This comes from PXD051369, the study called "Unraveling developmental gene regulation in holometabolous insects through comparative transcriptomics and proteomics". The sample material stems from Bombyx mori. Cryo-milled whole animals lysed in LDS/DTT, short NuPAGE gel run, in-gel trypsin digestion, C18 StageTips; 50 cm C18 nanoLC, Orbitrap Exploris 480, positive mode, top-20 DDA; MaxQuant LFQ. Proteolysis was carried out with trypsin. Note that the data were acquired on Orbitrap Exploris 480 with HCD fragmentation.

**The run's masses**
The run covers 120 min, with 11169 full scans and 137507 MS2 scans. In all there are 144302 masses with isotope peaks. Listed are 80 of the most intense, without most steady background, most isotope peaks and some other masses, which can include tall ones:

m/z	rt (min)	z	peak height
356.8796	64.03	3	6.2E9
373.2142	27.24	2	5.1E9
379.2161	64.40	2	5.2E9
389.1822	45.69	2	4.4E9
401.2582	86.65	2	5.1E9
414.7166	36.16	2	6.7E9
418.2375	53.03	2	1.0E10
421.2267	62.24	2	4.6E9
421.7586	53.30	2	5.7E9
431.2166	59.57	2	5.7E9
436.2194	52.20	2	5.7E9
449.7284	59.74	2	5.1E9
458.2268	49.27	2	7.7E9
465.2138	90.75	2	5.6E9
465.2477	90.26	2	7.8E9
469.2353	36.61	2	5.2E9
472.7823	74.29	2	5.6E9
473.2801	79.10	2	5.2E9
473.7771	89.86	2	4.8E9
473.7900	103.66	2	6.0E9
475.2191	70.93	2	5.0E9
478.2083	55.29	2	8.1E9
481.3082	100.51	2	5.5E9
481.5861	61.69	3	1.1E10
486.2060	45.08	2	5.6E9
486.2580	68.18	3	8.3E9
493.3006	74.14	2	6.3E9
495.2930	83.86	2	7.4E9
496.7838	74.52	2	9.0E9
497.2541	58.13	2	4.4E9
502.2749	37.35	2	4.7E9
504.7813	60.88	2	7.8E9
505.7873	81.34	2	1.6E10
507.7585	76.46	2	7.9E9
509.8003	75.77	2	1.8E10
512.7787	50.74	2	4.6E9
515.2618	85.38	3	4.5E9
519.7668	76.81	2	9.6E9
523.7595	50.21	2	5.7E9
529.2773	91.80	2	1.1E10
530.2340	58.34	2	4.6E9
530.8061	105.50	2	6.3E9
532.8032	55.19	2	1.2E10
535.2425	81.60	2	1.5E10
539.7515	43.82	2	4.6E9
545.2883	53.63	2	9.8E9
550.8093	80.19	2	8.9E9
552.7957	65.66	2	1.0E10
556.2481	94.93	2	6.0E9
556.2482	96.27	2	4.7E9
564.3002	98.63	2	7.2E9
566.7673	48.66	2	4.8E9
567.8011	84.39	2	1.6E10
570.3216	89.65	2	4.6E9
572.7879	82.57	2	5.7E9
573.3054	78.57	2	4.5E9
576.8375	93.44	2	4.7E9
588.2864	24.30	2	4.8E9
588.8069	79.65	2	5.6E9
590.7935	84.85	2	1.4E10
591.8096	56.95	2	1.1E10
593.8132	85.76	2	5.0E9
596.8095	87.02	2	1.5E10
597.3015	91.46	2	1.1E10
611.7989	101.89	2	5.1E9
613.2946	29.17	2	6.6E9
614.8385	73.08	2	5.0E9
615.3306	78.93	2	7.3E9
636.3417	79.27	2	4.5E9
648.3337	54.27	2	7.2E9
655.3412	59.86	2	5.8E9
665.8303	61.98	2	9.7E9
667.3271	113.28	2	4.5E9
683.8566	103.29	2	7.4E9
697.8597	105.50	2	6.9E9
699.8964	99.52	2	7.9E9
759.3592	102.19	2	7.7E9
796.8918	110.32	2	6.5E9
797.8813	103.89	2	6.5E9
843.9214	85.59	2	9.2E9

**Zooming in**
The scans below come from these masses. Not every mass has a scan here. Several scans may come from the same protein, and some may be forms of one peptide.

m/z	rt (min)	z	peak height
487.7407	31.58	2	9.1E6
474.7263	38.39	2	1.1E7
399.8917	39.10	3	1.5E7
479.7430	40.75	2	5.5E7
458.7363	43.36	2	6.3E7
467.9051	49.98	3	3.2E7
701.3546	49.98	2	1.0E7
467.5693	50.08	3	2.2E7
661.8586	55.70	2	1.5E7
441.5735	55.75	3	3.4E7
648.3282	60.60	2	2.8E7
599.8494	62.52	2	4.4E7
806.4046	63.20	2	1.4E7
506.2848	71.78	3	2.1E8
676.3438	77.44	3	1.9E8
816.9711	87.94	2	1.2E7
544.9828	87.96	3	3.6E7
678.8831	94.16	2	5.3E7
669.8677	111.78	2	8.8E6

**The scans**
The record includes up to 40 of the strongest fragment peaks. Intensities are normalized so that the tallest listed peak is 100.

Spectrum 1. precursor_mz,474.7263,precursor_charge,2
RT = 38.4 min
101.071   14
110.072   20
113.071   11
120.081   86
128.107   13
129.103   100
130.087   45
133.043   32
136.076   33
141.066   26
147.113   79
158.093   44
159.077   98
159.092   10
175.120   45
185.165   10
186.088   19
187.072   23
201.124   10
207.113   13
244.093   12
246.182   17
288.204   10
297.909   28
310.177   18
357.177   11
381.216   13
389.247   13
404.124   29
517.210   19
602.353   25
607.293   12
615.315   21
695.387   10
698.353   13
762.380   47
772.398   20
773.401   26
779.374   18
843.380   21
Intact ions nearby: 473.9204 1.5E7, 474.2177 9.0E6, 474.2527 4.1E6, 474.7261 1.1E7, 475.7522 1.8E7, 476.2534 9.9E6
Interpretation: DAC[Carbamidomethyl]DQLVK
Match confidence: 98%
Protein: Microtubule-actin cross-linking factor 1 (A0A8R2M5C6)
Peak annotations:
101.071   14 <immonium Q>
110.072   20 <?>
113.071   11 <?>
120.081   86 <?>
128.107   13 <?>
129.103   100 <y1-H2O>
130.087   45 <y1-NH3>
133.043   32 <immonium C(cam)>
136.076   33 <?>
141.066   26 <?>
147.113   79 <y1>
158.093   44 <?>
159.077   98 <a2>
159.092   10 <?>
175.120   45 <?>
185.165   10 <?>
186.088   19 <?>
187.072   23 <b2>
201.124   10 <?>
207.113   13 <?>
244.093   12 <?>
246.182   17 <y2>
288.204   10 <?>
297.909   28 <?>
310.177   18 <?>
357.177   11 <int DQL>
381.216   13 <?>
389.247   13 <?>
404.124   29 <int C[Carbamidomethyl]DQ>
517.210   19 <int C[Carbamidomethyl]DQL>
602.353   25 <y5>
607.293   12 <?>
615.315   21 <?>
695.387   10 <?>
698.353   13 <?>
762.380   47 <y6>
772.398   20 <?>
773.401   26 <?>
779.374   18 <?>
843.380   21 <?>

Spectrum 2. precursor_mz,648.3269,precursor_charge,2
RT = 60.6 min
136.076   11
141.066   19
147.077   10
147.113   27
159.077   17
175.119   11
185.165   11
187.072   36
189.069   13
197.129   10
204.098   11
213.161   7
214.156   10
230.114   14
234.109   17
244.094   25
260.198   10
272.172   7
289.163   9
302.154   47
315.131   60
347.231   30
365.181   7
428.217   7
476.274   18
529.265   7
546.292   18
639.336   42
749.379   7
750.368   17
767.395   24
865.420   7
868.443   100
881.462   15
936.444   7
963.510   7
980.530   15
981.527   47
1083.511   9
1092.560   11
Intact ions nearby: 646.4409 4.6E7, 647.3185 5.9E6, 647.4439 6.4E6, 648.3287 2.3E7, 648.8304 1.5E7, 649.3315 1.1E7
Interpretation: ADQLTQYESLK
Match confidence: 99%
Protein: Microtubule-actin cross-linking factor 1 (A0A8R2M5C6)
Peak annotations:
136.076   11 <immonium Y>
141.066   19 <?>
147.077   10 <?>
147.113   27 <y1>
159.077   17 <a2>
175.119   11 <?>
185.165   11 <?>
187.072   36 <b2>
189.069   13 <?>
197.129   10 <?>
204.098   11 <?>
213.161   7 <?>
214.156   10 <?>
230.114   14 <int TQ>
234.109   17 <?>
244.094   25 <int DQ>
260.198   10 <y2>
272.172   7 <?>
289.163   9 <?>
302.154   47 <?>
315.131   60 <b3>
347.231   30 <y3>
365.181   7 <?>
428.217   7 <b4>
476.274   18 <y4>
529.265   7 <b5>
546.292   18 <y9-H2O^2>
639.336   42 <y5>
749.379   7 <y6-H2O>
750.368   17 <y6-NH3>
767.395   24 <y6>
865.420   7 <?>
868.443   100 <y7>
881.462   15 <?>
936.444   7 <?>
963.510   7 <y8-H2O>
980.530   15 <?>
981.527   47 <y8>
1083.511   9 <?>
1092.560   11 <y9-NH3>

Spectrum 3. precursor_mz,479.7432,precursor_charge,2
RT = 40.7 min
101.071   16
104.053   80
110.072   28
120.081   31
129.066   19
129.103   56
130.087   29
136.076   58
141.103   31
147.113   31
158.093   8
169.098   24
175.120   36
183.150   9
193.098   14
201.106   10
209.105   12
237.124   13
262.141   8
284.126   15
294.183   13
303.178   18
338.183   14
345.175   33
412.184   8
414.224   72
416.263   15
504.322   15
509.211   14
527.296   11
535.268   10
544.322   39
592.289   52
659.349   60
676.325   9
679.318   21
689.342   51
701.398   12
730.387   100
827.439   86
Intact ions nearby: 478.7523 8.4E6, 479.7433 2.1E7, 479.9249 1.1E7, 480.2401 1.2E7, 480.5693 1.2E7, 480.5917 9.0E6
Interpretation: MPADQLGAR
Match confidence: 99%
Protein: Microtubule-actin cross-linking factor 1 (A0A8R2M5C6)
Peak annotations:
101.071   16 <immonium Q>
104.053   80 <immonium M>
110.072   28 <?>
120.081   31 <?>
129.066   19 <int GA>
129.103   56 <?>
130.087   29 <?>
136.076   58 <?>
141.103   31 <int PA-CO>
147.113   31 <?>
158.093   8 <y1-NH3>
169.098   24 <int PA>
175.120   36 <y1>
183.150   9 <?>
193.098   14 <?>
201.106   10 <a2>
209.105   12 <?>
237.124   13 <?>
262.141   8 <?>
284.126   15 <int PAD>
294.183   13 <?>
303.178   18 <y3>
338.183   14 <?>
345.175   33 <?>
412.184   8 <int PADQ>
414.224   72 <y8^2>
416.263   15 <y4>
504.322   15 <?>
509.211   14 <?>
527.296   11 <y5-NH3>
535.268   10 <?>
544.322   39 <y5>
592.289   52 <?>
659.349   60 <y6>
676.325   9 <?>
679.318   21 <?>
689.342   51 <?>
701.398   12 <?>
730.387   100 <y7>
827.439   86 <y8>
Likely co-fragmented peptide: AHGQDLGAPGSC[Carbamidomethyl]LR, charge 3, m/z 480.23; its peaks: b2 209.11, b5 509.21, y4 535.27, y5 592.29, b7 679.32, y6 689.34

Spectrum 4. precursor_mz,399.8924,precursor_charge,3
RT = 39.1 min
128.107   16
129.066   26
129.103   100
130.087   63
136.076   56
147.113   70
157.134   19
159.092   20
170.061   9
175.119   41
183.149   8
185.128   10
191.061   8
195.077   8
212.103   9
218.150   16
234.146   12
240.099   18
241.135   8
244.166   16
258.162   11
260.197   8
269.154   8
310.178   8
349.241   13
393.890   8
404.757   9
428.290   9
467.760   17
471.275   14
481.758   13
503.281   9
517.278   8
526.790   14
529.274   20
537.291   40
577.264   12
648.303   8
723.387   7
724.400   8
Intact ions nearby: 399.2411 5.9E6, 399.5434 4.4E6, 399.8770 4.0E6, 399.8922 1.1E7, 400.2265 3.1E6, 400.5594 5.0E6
Interpretation: QQDELRPLAK
Match confidence: 99%
Protein: Microtubule-actin cross-linking factor 1 (A0A8R2M5C6)
Peak annotations:
128.107   16 <?>
129.066   26 <?>
129.103   100 <y1-H2O>
130.087   63 <y1-NH3>
136.076   56 <?>
147.113   70 <y1>
157.134   19 <?>
159.092   20 <?>
170.061   9 <?>
175.119   41 <?>
183.149   8 <?>
185.128   10 <?>
191.061   8 <?>
195.077   8 <?>
212.103   9 <?>
218.150   16 <y2>
234.146   12 <?>
240.099   18 <b2-NH3>
241.135   8 <?>
244.166   16 <?>
258.162   11 <?>
260.197   8 <?>
269.154   8 <?>
310.178   8 <?>
349.241   13 <y6^2>
393.890   8 <prec-H2O^3>
404.757   9 <y7-H2O^2>
428.290   9 <y4>
467.760   17 <?>
471.275   14 <y8^2>
481.758   13 <b8-H2O^2>
503.281   9 <?>
517.278   8 <b9-H2O^2>
526.790   14 <y9-NH3^2>
529.274   20 <?>
537.291   40 <?>
577.264   12 <?>
648.303   8 <?>
723.387   7 <?>
724.400   8 <?>

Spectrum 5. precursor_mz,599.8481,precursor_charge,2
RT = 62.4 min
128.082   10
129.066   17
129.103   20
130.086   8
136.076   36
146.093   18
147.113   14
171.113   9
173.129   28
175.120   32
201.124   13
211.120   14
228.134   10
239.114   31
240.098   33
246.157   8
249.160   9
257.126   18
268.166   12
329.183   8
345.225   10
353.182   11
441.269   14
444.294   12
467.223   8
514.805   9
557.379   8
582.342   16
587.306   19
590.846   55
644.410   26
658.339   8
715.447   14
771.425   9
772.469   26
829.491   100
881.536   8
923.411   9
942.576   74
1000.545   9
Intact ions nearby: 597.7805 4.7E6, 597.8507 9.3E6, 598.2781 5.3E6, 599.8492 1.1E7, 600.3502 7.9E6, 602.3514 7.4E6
Interpretation: QQLGGASLVVAR
Match confidence: 99%
Protein: Microtubule-actin cross-linking factor 1 (A0A8R2M5C6)
Peak annotations:
128.082   10 <?>
129.066   17 <int GA>
129.103   20 <?>
130.086   8 <?>
136.076   36 <?>
146.093   18 <?>
147.113   14 <?>
171.113   9 <int LG>
173.129   28 <int SL-CO>
175.120   32 <y1>
201.124   13 <int SL>
211.120   14 <?>
228.134   10 <int LGG>
239.114   31 <b2-H2O>
240.098   33 <b2-NH3>
246.157   8 <y2>
249.160   9 <?>
257.126   18 <b2>
268.166   12 <?>
329.183   8 <int GASL>
345.225   10 <y3>
353.182   11 <b3-NH3>
441.269   14 <?>
444.294   12 <y4>
467.223   8 <b5-NH3>
514.805   9 <?>
557.379   8 <y5>
582.342   16 <?>
587.306   19 <?>
590.846   55 <prec-H2O^2>
644.410   26 <y6>
658.339   8 <?>
715.447   14 <y7>
771.425   9 <?>
772.469   26 <y8>
829.491   100 <y9>
881.536   8 <?>
923.411   9 <?>
942.576   74 <y10>
1000.545   9 <?>

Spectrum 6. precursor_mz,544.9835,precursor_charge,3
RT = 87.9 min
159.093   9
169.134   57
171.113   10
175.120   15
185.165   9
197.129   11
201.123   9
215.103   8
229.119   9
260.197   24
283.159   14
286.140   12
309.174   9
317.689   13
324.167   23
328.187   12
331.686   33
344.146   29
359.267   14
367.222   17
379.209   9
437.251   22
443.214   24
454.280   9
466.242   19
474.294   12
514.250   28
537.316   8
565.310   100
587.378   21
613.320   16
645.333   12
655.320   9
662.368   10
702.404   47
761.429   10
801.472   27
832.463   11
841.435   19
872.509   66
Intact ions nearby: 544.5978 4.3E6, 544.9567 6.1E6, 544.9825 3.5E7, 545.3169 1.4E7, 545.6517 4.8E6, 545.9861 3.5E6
Interpretation: VSHLQPVAVDLDVIK
Match confidence: 99%
Protein: Microtubule-actin cross-linking factor 1 (A0A8R2M5C6)
Peak annotations:
159.093   9 <?>
169.134   57 <int PV-CO>
171.113   10 <int VA>
175.120   15 <?>
185.165   9 <?>
197.129   11 <int PV>
201.123   9 <int DL-CO>
215.103   8 <int VD>
229.119   9 <int DL>
260.197   24 <y2>
283.159   14 <b5^2>
286.140   12 <int AVD>
309.174   9 <?>
317.689   13 <?>
324.167   23 <b3>
328.187   12 <int VDL>
331.686   33 <b6^2>
344.146   29 <int DLD>
359.267   14 <y3>
367.222   17 <?>
379.209   9 <int HLQ>
437.251   22 <b4>
443.214   24 <int VDLD>
454.280   9 <?>
466.242   19 <int SHLQ>
474.294   12 <y4>
514.250   28 <?>
537.316   8 <a5>
565.310   100 <b5>
587.378   21 <y5>
613.320   16 <?>
645.333   12 <b6-NH3>
655.320   9 <?>
662.368   10 <b6>
702.404   47 <y6>
761.429   10 <b7>
801.472   27 <y7>
832.463   11 <b8>
841.435   19 <?>
872.509   66 <y8>

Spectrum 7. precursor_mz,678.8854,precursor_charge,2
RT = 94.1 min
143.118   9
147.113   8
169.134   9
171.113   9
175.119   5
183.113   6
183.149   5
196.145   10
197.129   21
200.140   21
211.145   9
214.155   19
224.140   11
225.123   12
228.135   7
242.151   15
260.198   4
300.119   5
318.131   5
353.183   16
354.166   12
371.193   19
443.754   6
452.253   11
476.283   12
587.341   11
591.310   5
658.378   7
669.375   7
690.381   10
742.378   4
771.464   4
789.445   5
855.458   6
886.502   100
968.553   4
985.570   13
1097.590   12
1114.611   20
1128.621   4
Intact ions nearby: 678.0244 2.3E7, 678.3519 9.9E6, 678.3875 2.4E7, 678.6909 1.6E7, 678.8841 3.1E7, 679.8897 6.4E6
Interpretation: QLEVPVVDLTSR isolated at M+1
Match confidence: 99%
Protein: Microtubule-actin cross-linking factor 1 (A0A8R2M5C6)
Peak annotations:
143.118   9 <?>
147.113   8 <?>
169.134   9 <int VP-CO>
171.113   9 <?>
175.119   5 <y1>
183.113   6 <?>
183.149   5 <?>
196.145   10 <?>
197.129   21 <int VP>
200.140   21 <?>
211.145   9 <?>
214.155   19 <a2>
224.140   11 <b2-H2O>
225.123   12 <b2-NH3>
228.135   7 <?>
242.151   15 <b2>
260.198   4 <?>
300.119   5 <?>
318.131   5 <?>
353.183   16 <b3-H2O>
354.166   12 <b3-NH3>
371.193   19 <b3>
443.754   6 <y8^2>
452.253   11 <b4-H2O>
476.283   12 <y4>
587.341   11 <?>
591.310   5 <y5>
658.378   7 <?>
669.375   7 <prec-H2O^2>
690.381   10 <y6>
742.378   4 <?>
771.464   4 <?>
789.445   5 <y7>
855.458   6 <?>
886.502   100 <y8>
968.553   4 <?>
985.570   13 <y9>
1097.590   12 <y10-NH3>
1114.611   20 <y10>
1128.621   4 <?>

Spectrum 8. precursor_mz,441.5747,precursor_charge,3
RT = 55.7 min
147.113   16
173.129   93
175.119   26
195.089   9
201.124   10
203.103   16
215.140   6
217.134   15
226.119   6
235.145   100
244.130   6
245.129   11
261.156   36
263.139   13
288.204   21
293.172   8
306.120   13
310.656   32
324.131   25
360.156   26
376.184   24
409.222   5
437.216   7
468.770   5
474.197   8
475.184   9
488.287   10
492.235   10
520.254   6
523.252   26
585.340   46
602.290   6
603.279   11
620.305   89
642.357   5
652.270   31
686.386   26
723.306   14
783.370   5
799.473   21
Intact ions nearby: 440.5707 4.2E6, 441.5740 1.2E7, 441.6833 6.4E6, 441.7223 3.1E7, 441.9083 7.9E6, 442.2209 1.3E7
Interpretation: SLEGHLTPAEIR
Match confidence: 99%
Protein: Microtubule-actin cross-linking factor 1 (A0A8R2M5C6)
Peak annotations:
147.113   16 <?>
173.129   93 <a2>
175.119   26 <y1>
195.089   9 <?>
201.124   10 <b2>
203.103   16 <?>
215.140   6 <?>
217.134   15 <?>
226.119   6 <?>
235.145   100 <?>
244.130   6 <?>
245.129   11 <?>
261.156   36 <?>
263.139   13 <?>
288.204   21 <y2>
293.172   8 <y5^2>
306.120   13 <int EGH-H2O>
310.656   32 <?>
324.131   25 <int EGH>
360.156   26 <?>
376.184   24 <?>
409.222   5 <int GHLT>
437.216   7 <int LEGH>
468.770   5 <y8^2>
474.197   8 <?>
475.184   9 <?>
488.287   10 <y4>
492.235   10 <?>
520.254   6 <?>
523.252   26 <?>
585.340   46 <y5>
602.290   6 <?>
603.279   11 <?>
620.305   89 <?>
642.357   5 <?>
652.270   31 <?>
686.386   26 <y6>
723.306   14 <?>
783.370   5 <?>
799.473   21 <y7>

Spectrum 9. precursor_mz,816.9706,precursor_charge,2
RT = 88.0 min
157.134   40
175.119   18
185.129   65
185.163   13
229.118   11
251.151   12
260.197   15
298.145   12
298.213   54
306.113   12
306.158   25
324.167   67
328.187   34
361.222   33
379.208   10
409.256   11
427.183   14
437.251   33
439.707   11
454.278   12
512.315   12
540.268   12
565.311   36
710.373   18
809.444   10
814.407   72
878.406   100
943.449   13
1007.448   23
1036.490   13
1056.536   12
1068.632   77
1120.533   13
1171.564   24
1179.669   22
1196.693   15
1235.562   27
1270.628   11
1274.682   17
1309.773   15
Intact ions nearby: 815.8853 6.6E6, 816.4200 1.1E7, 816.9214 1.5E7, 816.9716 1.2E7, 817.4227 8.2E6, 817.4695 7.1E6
The same neutral mass as scan 6, at another charge and at about the same time. Shared peaks include scan 6's b3, b4, b5 and y2.
Interpretation: VSHLQPVAVDLDVIK
Match confidence: 90%
Protein: Microtubule-actin cross-linking factor 1 (A0A8R2M5C6)
Peak annotations:
157.134   40 <?>
175.119   18 <?>
185.129   65 <?>
185.163   13 <?>
229.118   11 <?>
251.151   12 <?>
260.197   15 <y2>
298.145   12 <?>
298.213   54 <?>
306.113   12 <?>
306.158   25 <b3-H2O>
324.167   67 <b3>
328.187   34 <int VDL>
361.222   33 <?>
379.208   10 <int HLQ>
409.256   11 <a4>
427.183   14 <?>
437.251   33 <b4>
439.707   11 <?>
454.278   12 <?>
512.315   12 <?>
540.268   12 <?>
565.311   36 <b5>
710.373   18 <?>
809.444   10 <?>
814.407   72 <?>
878.406   100 <?>
943.449   13 <?>
1007.448   23 <?>
1036.490   13 <?>
1056.536   12 <?>
1068.632   77 <y10>
1120.533   13 <?>
1171.564   24 <?>
1179.669   22 <y11-NH3>
1196.693   15 <y11>
1235.562   27 <?>
1270.628   11 <?>
1274.682   17 <b12>
1309.773   15 <y12>
Likely co-fragmented peptide: AILVDLEPGTM[Oxidation]DSVR, charge 2, m/z 816.42; its peaks: y1 175.12, b2 185.13, b3 298.21, y3 361.22, y8 878.41, y9 1007.45, y10 1120.53, y11 1235.56

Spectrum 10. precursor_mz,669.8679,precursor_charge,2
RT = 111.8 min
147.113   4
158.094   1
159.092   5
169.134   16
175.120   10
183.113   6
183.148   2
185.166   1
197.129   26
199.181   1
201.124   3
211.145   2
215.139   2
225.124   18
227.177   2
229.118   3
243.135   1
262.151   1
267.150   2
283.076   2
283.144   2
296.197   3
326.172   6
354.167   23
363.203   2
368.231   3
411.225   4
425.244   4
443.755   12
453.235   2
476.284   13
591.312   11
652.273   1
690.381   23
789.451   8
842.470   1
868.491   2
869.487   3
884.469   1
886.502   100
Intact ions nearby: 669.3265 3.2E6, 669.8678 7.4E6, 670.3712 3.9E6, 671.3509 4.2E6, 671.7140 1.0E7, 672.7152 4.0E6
Interpretation: [Gln->pyro-Glu]-QLEVPVVDLTSR
Match confidence: 99%
Protein: Microtubule-actin cross-linking factor 1 (A0A8R2M5C6)
Peak annotations:
147.113   4 <?>
158.094   1 <y1-NH3>
159.092   5 <?>
169.134   16 <?>
175.120   10 <y1>
183.113   6 <?>
183.148   2 <?>
185.166   1 <?>
197.129   26 <a2>
199.181   1 <?>
201.124   3 <int EV-CO>
211.145   2 <?>
215.139   2 <int LT>
225.124   18 <b2>
227.177   2 <?>
229.118   3 <int EV>
243.135   1 <int LE>
262.151   1 <y2>
267.150   2 <?>
283.076   2 <?>
283.144   2 <?>
296.197   3 <int VPV>
326.172   6 <a3>
354.167   23 <b3>
363.203   2 <y3>
368.231   3 <?>
411.225   4 <int PVVD>
425.244   4 <a4>
443.755   12 <y8^2>
453.235   2 <b4>
476.284   13 <y4>
591.312   11 <y5>
652.273   1 <?>
690.381   23 <y6>
789.451   8 <y7>
842.470   1 <?>
868.491   2 <y8-H2O>
869.487   3 <?>
884.469   1 <?>
886.502   100 <y8>

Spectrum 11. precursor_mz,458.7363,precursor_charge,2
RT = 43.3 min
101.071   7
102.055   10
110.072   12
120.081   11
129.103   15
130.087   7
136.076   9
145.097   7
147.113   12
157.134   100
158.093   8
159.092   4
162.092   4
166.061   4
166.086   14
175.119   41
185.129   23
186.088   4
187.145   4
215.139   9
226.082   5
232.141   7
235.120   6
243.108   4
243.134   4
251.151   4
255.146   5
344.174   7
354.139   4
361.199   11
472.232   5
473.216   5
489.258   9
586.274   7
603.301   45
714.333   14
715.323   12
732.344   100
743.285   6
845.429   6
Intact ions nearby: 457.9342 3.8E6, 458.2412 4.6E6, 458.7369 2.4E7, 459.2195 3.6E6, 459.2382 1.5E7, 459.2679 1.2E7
Interpretation: ALENQWR
Match confidence: 99%
Protein: Microtubule-actin cross-linking factor 1 (A0A8R2M5C6)
Peak annotations:
101.071   7 <immonium Q>
102.055   10 <immonium E>
110.072   12 <?>
120.081   11 <?>
129.103   15 <?>
130.087   7 <?>
136.076   9 <?>
145.097   7 <?>
147.113   12 <?>
157.134   100 <a2>
158.093   8 <y1-NH3>
159.092   4 <immonium W>
162.092   4 <?>
166.061   4 <?>
166.086   14 <?>
175.119   41 <y1>
185.129   23 <b2>
186.088   4 <?>
187.145   4 <?>
215.139   9 <int LE-CO>
226.082   5 <?>
232.141   7 <?>
235.120   6 <?>
243.108   4 <int NQ>
243.134   4 <int LE>
251.151   4 <?>
255.146   5 <?>
344.174   7 <y2-NH3>
354.139   4 <?>
361.199   11 <y2>
472.232   5 <y3-NH3>
473.216   5 <?>
489.258   9 <y3>
586.274   7 <y4-NH3>
603.301   45 <y4>
714.333   14 <y5-H2O>
715.323   12 <y5-NH3>
732.344   100 <y5>
743.285   6 <?>
845.429   6 <y6>

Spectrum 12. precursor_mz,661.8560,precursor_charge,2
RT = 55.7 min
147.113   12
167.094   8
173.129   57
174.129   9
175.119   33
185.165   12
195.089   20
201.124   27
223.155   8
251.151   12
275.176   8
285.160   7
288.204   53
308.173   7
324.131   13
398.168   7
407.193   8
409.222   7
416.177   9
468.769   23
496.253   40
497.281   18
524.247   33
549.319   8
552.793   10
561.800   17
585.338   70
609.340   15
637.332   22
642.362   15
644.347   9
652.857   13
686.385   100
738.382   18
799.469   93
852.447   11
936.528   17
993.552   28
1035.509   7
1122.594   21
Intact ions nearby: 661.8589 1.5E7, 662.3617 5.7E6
Same neutral mass as scan 8, at another charge and at about the same time. Recurring here: that scan's b2, y1, y2, y5, y6, y7 and y8^2.
Interpretation: SLEGHLTPAEIR
Match confidence: 99%
Protein: Microtubule-actin cross-linking factor 1 (A0A8R2M5C6)
Peak annotations:
147.113   12 <?>
167.094   8 <int GH-CO>
173.129   57 <a2>
174.129   9 <?>
175.119   33 <y1>
185.165   12 <?>
195.089   20 <int GH>
201.124   27 <b2>
223.155   8 <int HL-CO>
251.151   12 <int HL>
275.176   8 <?>
285.160   7 <?>
288.204   53 <y2>
308.173   7 <int GHL>
324.131   13 <int EGH>
398.168   7 <?>
407.193   8 <?>
409.222   7 <int GHLT>
416.177   9 <?>
468.769   23 <y8^2>
496.253   40 <a5>
497.281   18 <y9^2>
524.247   33 <b5>
549.319   8 <?>
552.793   10 <y10-H2O^2>
561.800   17 <y10^2>
585.338   70 <y5>
609.340   15 <y11-H2O^2>
637.332   22 <b6>
642.362   15 <?>
644.347   9 <?>
652.857   13 <prec-H2O^2>
686.385   100 <y6>
738.382   18 <b7>
799.469   93 <y7>
852.447   11 <?>
936.528   17 <y8>
993.552   28 <y9>
1035.509   7 <b10>
1122.594   21 <y10>

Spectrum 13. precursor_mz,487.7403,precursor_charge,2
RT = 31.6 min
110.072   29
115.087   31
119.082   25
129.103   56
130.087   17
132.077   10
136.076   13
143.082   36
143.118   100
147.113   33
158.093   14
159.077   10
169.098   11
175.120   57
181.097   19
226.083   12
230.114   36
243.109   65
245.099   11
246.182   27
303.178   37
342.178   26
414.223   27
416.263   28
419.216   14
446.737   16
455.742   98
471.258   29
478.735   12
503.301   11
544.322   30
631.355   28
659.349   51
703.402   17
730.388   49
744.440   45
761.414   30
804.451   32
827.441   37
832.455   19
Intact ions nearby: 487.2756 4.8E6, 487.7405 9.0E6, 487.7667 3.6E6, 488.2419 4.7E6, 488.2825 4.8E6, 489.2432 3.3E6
Compared with scan 3, this peptide measures about 15.99 Da heavier. Recurring here: that scan's y1, y3, y4, y5, y6, y7, y8 and y8^2.
Interpretation: M[Oxidation]PADQLGAR
Match confidence: 99%
Protein: Microtubule-actin cross-linking factor 1 (A0A8R2M5C6)
Peak annotations:
110.072   29 <?>
115.087   31 <?>
119.082   25 <?>
129.103   56 <?>
130.087   17 <?>
132.077   10 <?>
136.076   13 <?>
143.082   36 <?>
143.118   100 <?>
147.113   33 <?>
158.093   14 <y1-NH3>
159.077   10 <?>
169.098   11 <?>
175.120   57 <y1>
181.097   19 <b2-CH4SO>
226.083   12 <?>
230.114   36 <?>
243.109   65 <?>
245.099   11 <b2>
246.182   27 <?>
303.178   37 <y3>
342.178   26 <?>
414.223   27 <y8^2>
416.263   28 <y4>
419.216   14 <?>
446.737   16 <?>
455.742   98 <prec-CH4SO^2>
471.258   29 <?>
478.735   12 <prec-H2O^2>
503.301   11 <?>
544.322   30 <y5>
631.355   28 <?>
659.349   51 <y6>
703.402   17 <?>
730.388   49 <y7>
744.440   45 <?>
761.414   30 <?>
804.451   32 <?>
827.441   37 <y8>
832.455   19 <?>

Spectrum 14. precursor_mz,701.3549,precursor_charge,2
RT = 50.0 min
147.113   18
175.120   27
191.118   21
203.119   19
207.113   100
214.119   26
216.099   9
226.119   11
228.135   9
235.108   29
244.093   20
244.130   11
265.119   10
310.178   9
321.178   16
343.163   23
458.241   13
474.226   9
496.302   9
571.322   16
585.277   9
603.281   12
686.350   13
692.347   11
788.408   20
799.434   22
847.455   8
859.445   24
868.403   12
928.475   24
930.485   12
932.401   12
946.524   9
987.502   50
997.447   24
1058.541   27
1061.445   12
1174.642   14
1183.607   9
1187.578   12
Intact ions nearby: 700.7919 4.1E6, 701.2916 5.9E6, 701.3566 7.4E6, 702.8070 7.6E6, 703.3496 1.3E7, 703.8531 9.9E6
Interpretation: VNEAGAAYEALHR isolated at M+1
Match confidence: 99%
Protein: Microtubule-actin cross-linking factor 1 (A0A8R2M5C6)
Peak annotations:
147.113   18 <?>
175.120   27 <y1>
191.118   21 <?>
203.119   19 <?>
207.113   100 <?>
214.119   26 <b2>
216.099   9 <?>
226.119   11 <?>
228.135   9 <?>
235.108   29 <?>
244.093   20 <?>
244.130   11 <?>
265.119   10 <?>
310.178   9 <?>
321.178   16 <?>
343.163   23 <b3>
458.241   13 <?>
474.226   9 <?>
496.302   9 <y4>
571.322   16 <?>
585.277   9 <?>
603.281   12 <?>
686.350   13 <?>
692.347   11 <?>
788.408   20 <y6>
799.434   22 <?>
847.455   8 <?>
859.445   24 <y7>
868.403   12 <?>
928.475   24 <?>
930.485   12 <y8>
932.401   12 <?>
946.524   9 <?>
987.502   50 <y9>
997.447   24 <?>
1058.541   27 <y10>
1061.445   12 <?>
1174.642   14 <?>
1183.607   9 <?>
1187.578   12 <y11>

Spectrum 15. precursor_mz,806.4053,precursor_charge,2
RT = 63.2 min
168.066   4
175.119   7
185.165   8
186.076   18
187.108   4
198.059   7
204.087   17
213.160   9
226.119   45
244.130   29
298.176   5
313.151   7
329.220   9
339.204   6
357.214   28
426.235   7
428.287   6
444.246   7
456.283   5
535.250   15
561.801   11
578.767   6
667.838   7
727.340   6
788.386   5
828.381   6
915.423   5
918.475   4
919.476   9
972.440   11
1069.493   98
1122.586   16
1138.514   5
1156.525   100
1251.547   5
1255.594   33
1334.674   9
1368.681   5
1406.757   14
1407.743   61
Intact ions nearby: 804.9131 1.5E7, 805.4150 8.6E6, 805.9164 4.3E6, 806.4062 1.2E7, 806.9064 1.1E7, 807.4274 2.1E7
Interpretation: GSVLVSPGSTSSGFSSR
Match confidence: 99%
Protein: Microtubule-actin cross-linking factor 1 (A0A8R2M5C6)
Peak annotations:
168.066   4 <?>
175.119   7 <y1>
185.165   8 <int VL-CO>
186.076   18 <?>
187.108   4 <int SV>
198.059   7 <?>
204.087   17 <?>
213.160   9 <int VL>
226.119   45 <b3-H2O>
244.130   29 <b3>
298.176   5 <?>
313.151   7 <?>
329.220   9 <a4>
339.204   6 <b4-H2O>
357.214   28 <b4>
426.235   7 <?>
428.287   6 <a5>
444.246   7 <?>
456.283   5 <b5>
535.250   15 <y11^2>
561.801   11 <?>
578.767   6 <y12^2>
667.838   7 <?>
727.340   6 <y7>
788.386   5 <?>
828.381   6 <y8>
915.423   5 <y9>
918.475   4 <?>
919.476   9 <?>
972.440   11 <y10>
1069.493   98 <y11>
1122.586   16 <?>
1138.514   5 <y12-H2O>
1156.525   100 <y12>
1251.547   5 <?>
1255.594   33 <y13>
1334.674   9 <?>
1368.681   5 <y14>
1406.757   14 <?>
1407.743   61 <?>

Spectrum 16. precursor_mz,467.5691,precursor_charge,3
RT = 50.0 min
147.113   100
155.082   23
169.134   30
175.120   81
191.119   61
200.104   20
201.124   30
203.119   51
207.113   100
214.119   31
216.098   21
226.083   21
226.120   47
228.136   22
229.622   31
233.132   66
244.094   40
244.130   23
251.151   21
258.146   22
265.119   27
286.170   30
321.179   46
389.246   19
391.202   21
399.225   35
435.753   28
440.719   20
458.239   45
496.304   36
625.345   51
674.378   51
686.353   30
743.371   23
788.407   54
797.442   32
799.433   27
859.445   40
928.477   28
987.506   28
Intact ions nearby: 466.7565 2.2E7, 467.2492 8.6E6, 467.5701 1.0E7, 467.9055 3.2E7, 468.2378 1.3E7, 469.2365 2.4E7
Interpretation: VNEAGAAYEALHR
Match confidence: 99%
Protein: Microtubule-actin cross-linking factor 1 (A0A8R2M5C6)
Peak annotations:
147.113   100 <?>
155.082   23 <?>
169.134   30 <?>
175.120   81 <y1>
191.119   61 <?>
200.104   20 <int AGA>
201.124   30 <?>
203.119   51 <?>
207.113   100 <?>
214.119   31 <b2>
216.098   21 <?>
226.083   21 <?>
226.120   47 <?>
228.136   22 <?>
229.622   31 <?>
233.132   66 <?>
244.094   40 <?>
244.130   23 <?>
251.151   21 <?>
258.146   22 <?>
265.119   27 <?>
286.170   30 <?>
321.179   46 <?>
389.246   19 <?>
391.202   21 <?>
399.225   35 <?>
435.753   28 <?>
440.719   20 <?>
458.239   45 <?>
496.304   36 <y4>
625.345   51 <y5>
674.378   51 <?>
686.353   30 <?>
743.371   23 <?>
788.407   54 <y6>
797.442   32 <?>
799.433   27 <?>
859.445   40 <y7>
928.477   28 <?>
987.506   28 <y9>

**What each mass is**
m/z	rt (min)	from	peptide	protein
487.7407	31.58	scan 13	M[Oxidation]PADQLGAR	Microtubule-actin cross-linking factor 1 (A0A8R2M5C6)
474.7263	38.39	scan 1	DAC[Carbamidomethyl]DQLVK	Microtubule-actin cross-linking factor 1 (A0A8R2M5C6)
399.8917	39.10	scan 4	QQDELRPLAK	Microtubule-actin cross-linking factor 1 (A0A8R2M5C6)
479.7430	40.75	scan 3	MPADQLGAR	Microtubule-actin cross-linking factor 1 (A0A8R2M5C6)
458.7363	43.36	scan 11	ALENQWR	Microtubule-actin cross-linking factor 1 (A0A8R2M5C6)
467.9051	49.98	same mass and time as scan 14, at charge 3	VNEAGAAYEALHR isolated at M+1	Microtubule-actin cross-linking factor 1 (A0A8R2M5C6)
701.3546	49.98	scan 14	VNEAGAAYEALHR isolated at M+1	Microtubule-actin cross-linking factor 1 (A0A8R2M5C6)
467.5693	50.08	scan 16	VNEAGAAYEALHR	Microtubule-actin cross-linking factor 1 (A0A8R2M5C6)
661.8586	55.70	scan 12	SLEGHLTPAEIR	Microtubule-actin cross-linking factor 1 (A0A8R2M5C6)
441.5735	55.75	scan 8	SLEGHLTPAEIR	Microtubule-actin cross-linking factor 1 (A0A8R2M5C6)
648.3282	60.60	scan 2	ADQLTQYESLK	Microtubule-actin cross-linking factor 1 (A0A8R2M5C6)
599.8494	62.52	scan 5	QQLGGASLVVAR	Microtubule-actin cross-linking factor 1 (A0A8R2M5C6)
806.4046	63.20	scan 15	GSVLVSPGSTSSGFSSR	Microtubule-actin cross-linking factor 1 (A0A8R2M5C6)
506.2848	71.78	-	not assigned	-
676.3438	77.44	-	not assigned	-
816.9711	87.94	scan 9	VSHLQPVAVDLDVIK	Microtubule-actin cross-linking factor 1 (A0A8R2M5C6)
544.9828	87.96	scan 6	VSHLQPVAVDLDVIK	Microtubule-actin cross-linking factor 1 (A0A8R2M5C6)
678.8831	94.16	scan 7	QLEVPVVDLTSR isolated at M+1	Microtubule-actin cross-linking factor 1 (A0A8R2M5C6)
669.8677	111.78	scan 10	[Gln->pyro-Glu]-QLEVPVVDLTSR	Microtubule-actin cross-linking factor 1 (A0A8R2M5C6)

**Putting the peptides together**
- Scans 1, 2, 3, 4, 5, 6, 7, 8, 9, 10, 11, 12, 13, 14, 15 and 16: 11 peptides of Microtubule-actin cross-linking factor 1 (A0A8R2M5C6). These scans cover residues 5782-5813, 5858-5869, 5972-5980, 6023-6029, 6046-6056, 6070-6084, 6086-6095, 6107-6119 and 6155-6171 of its 9504 residues.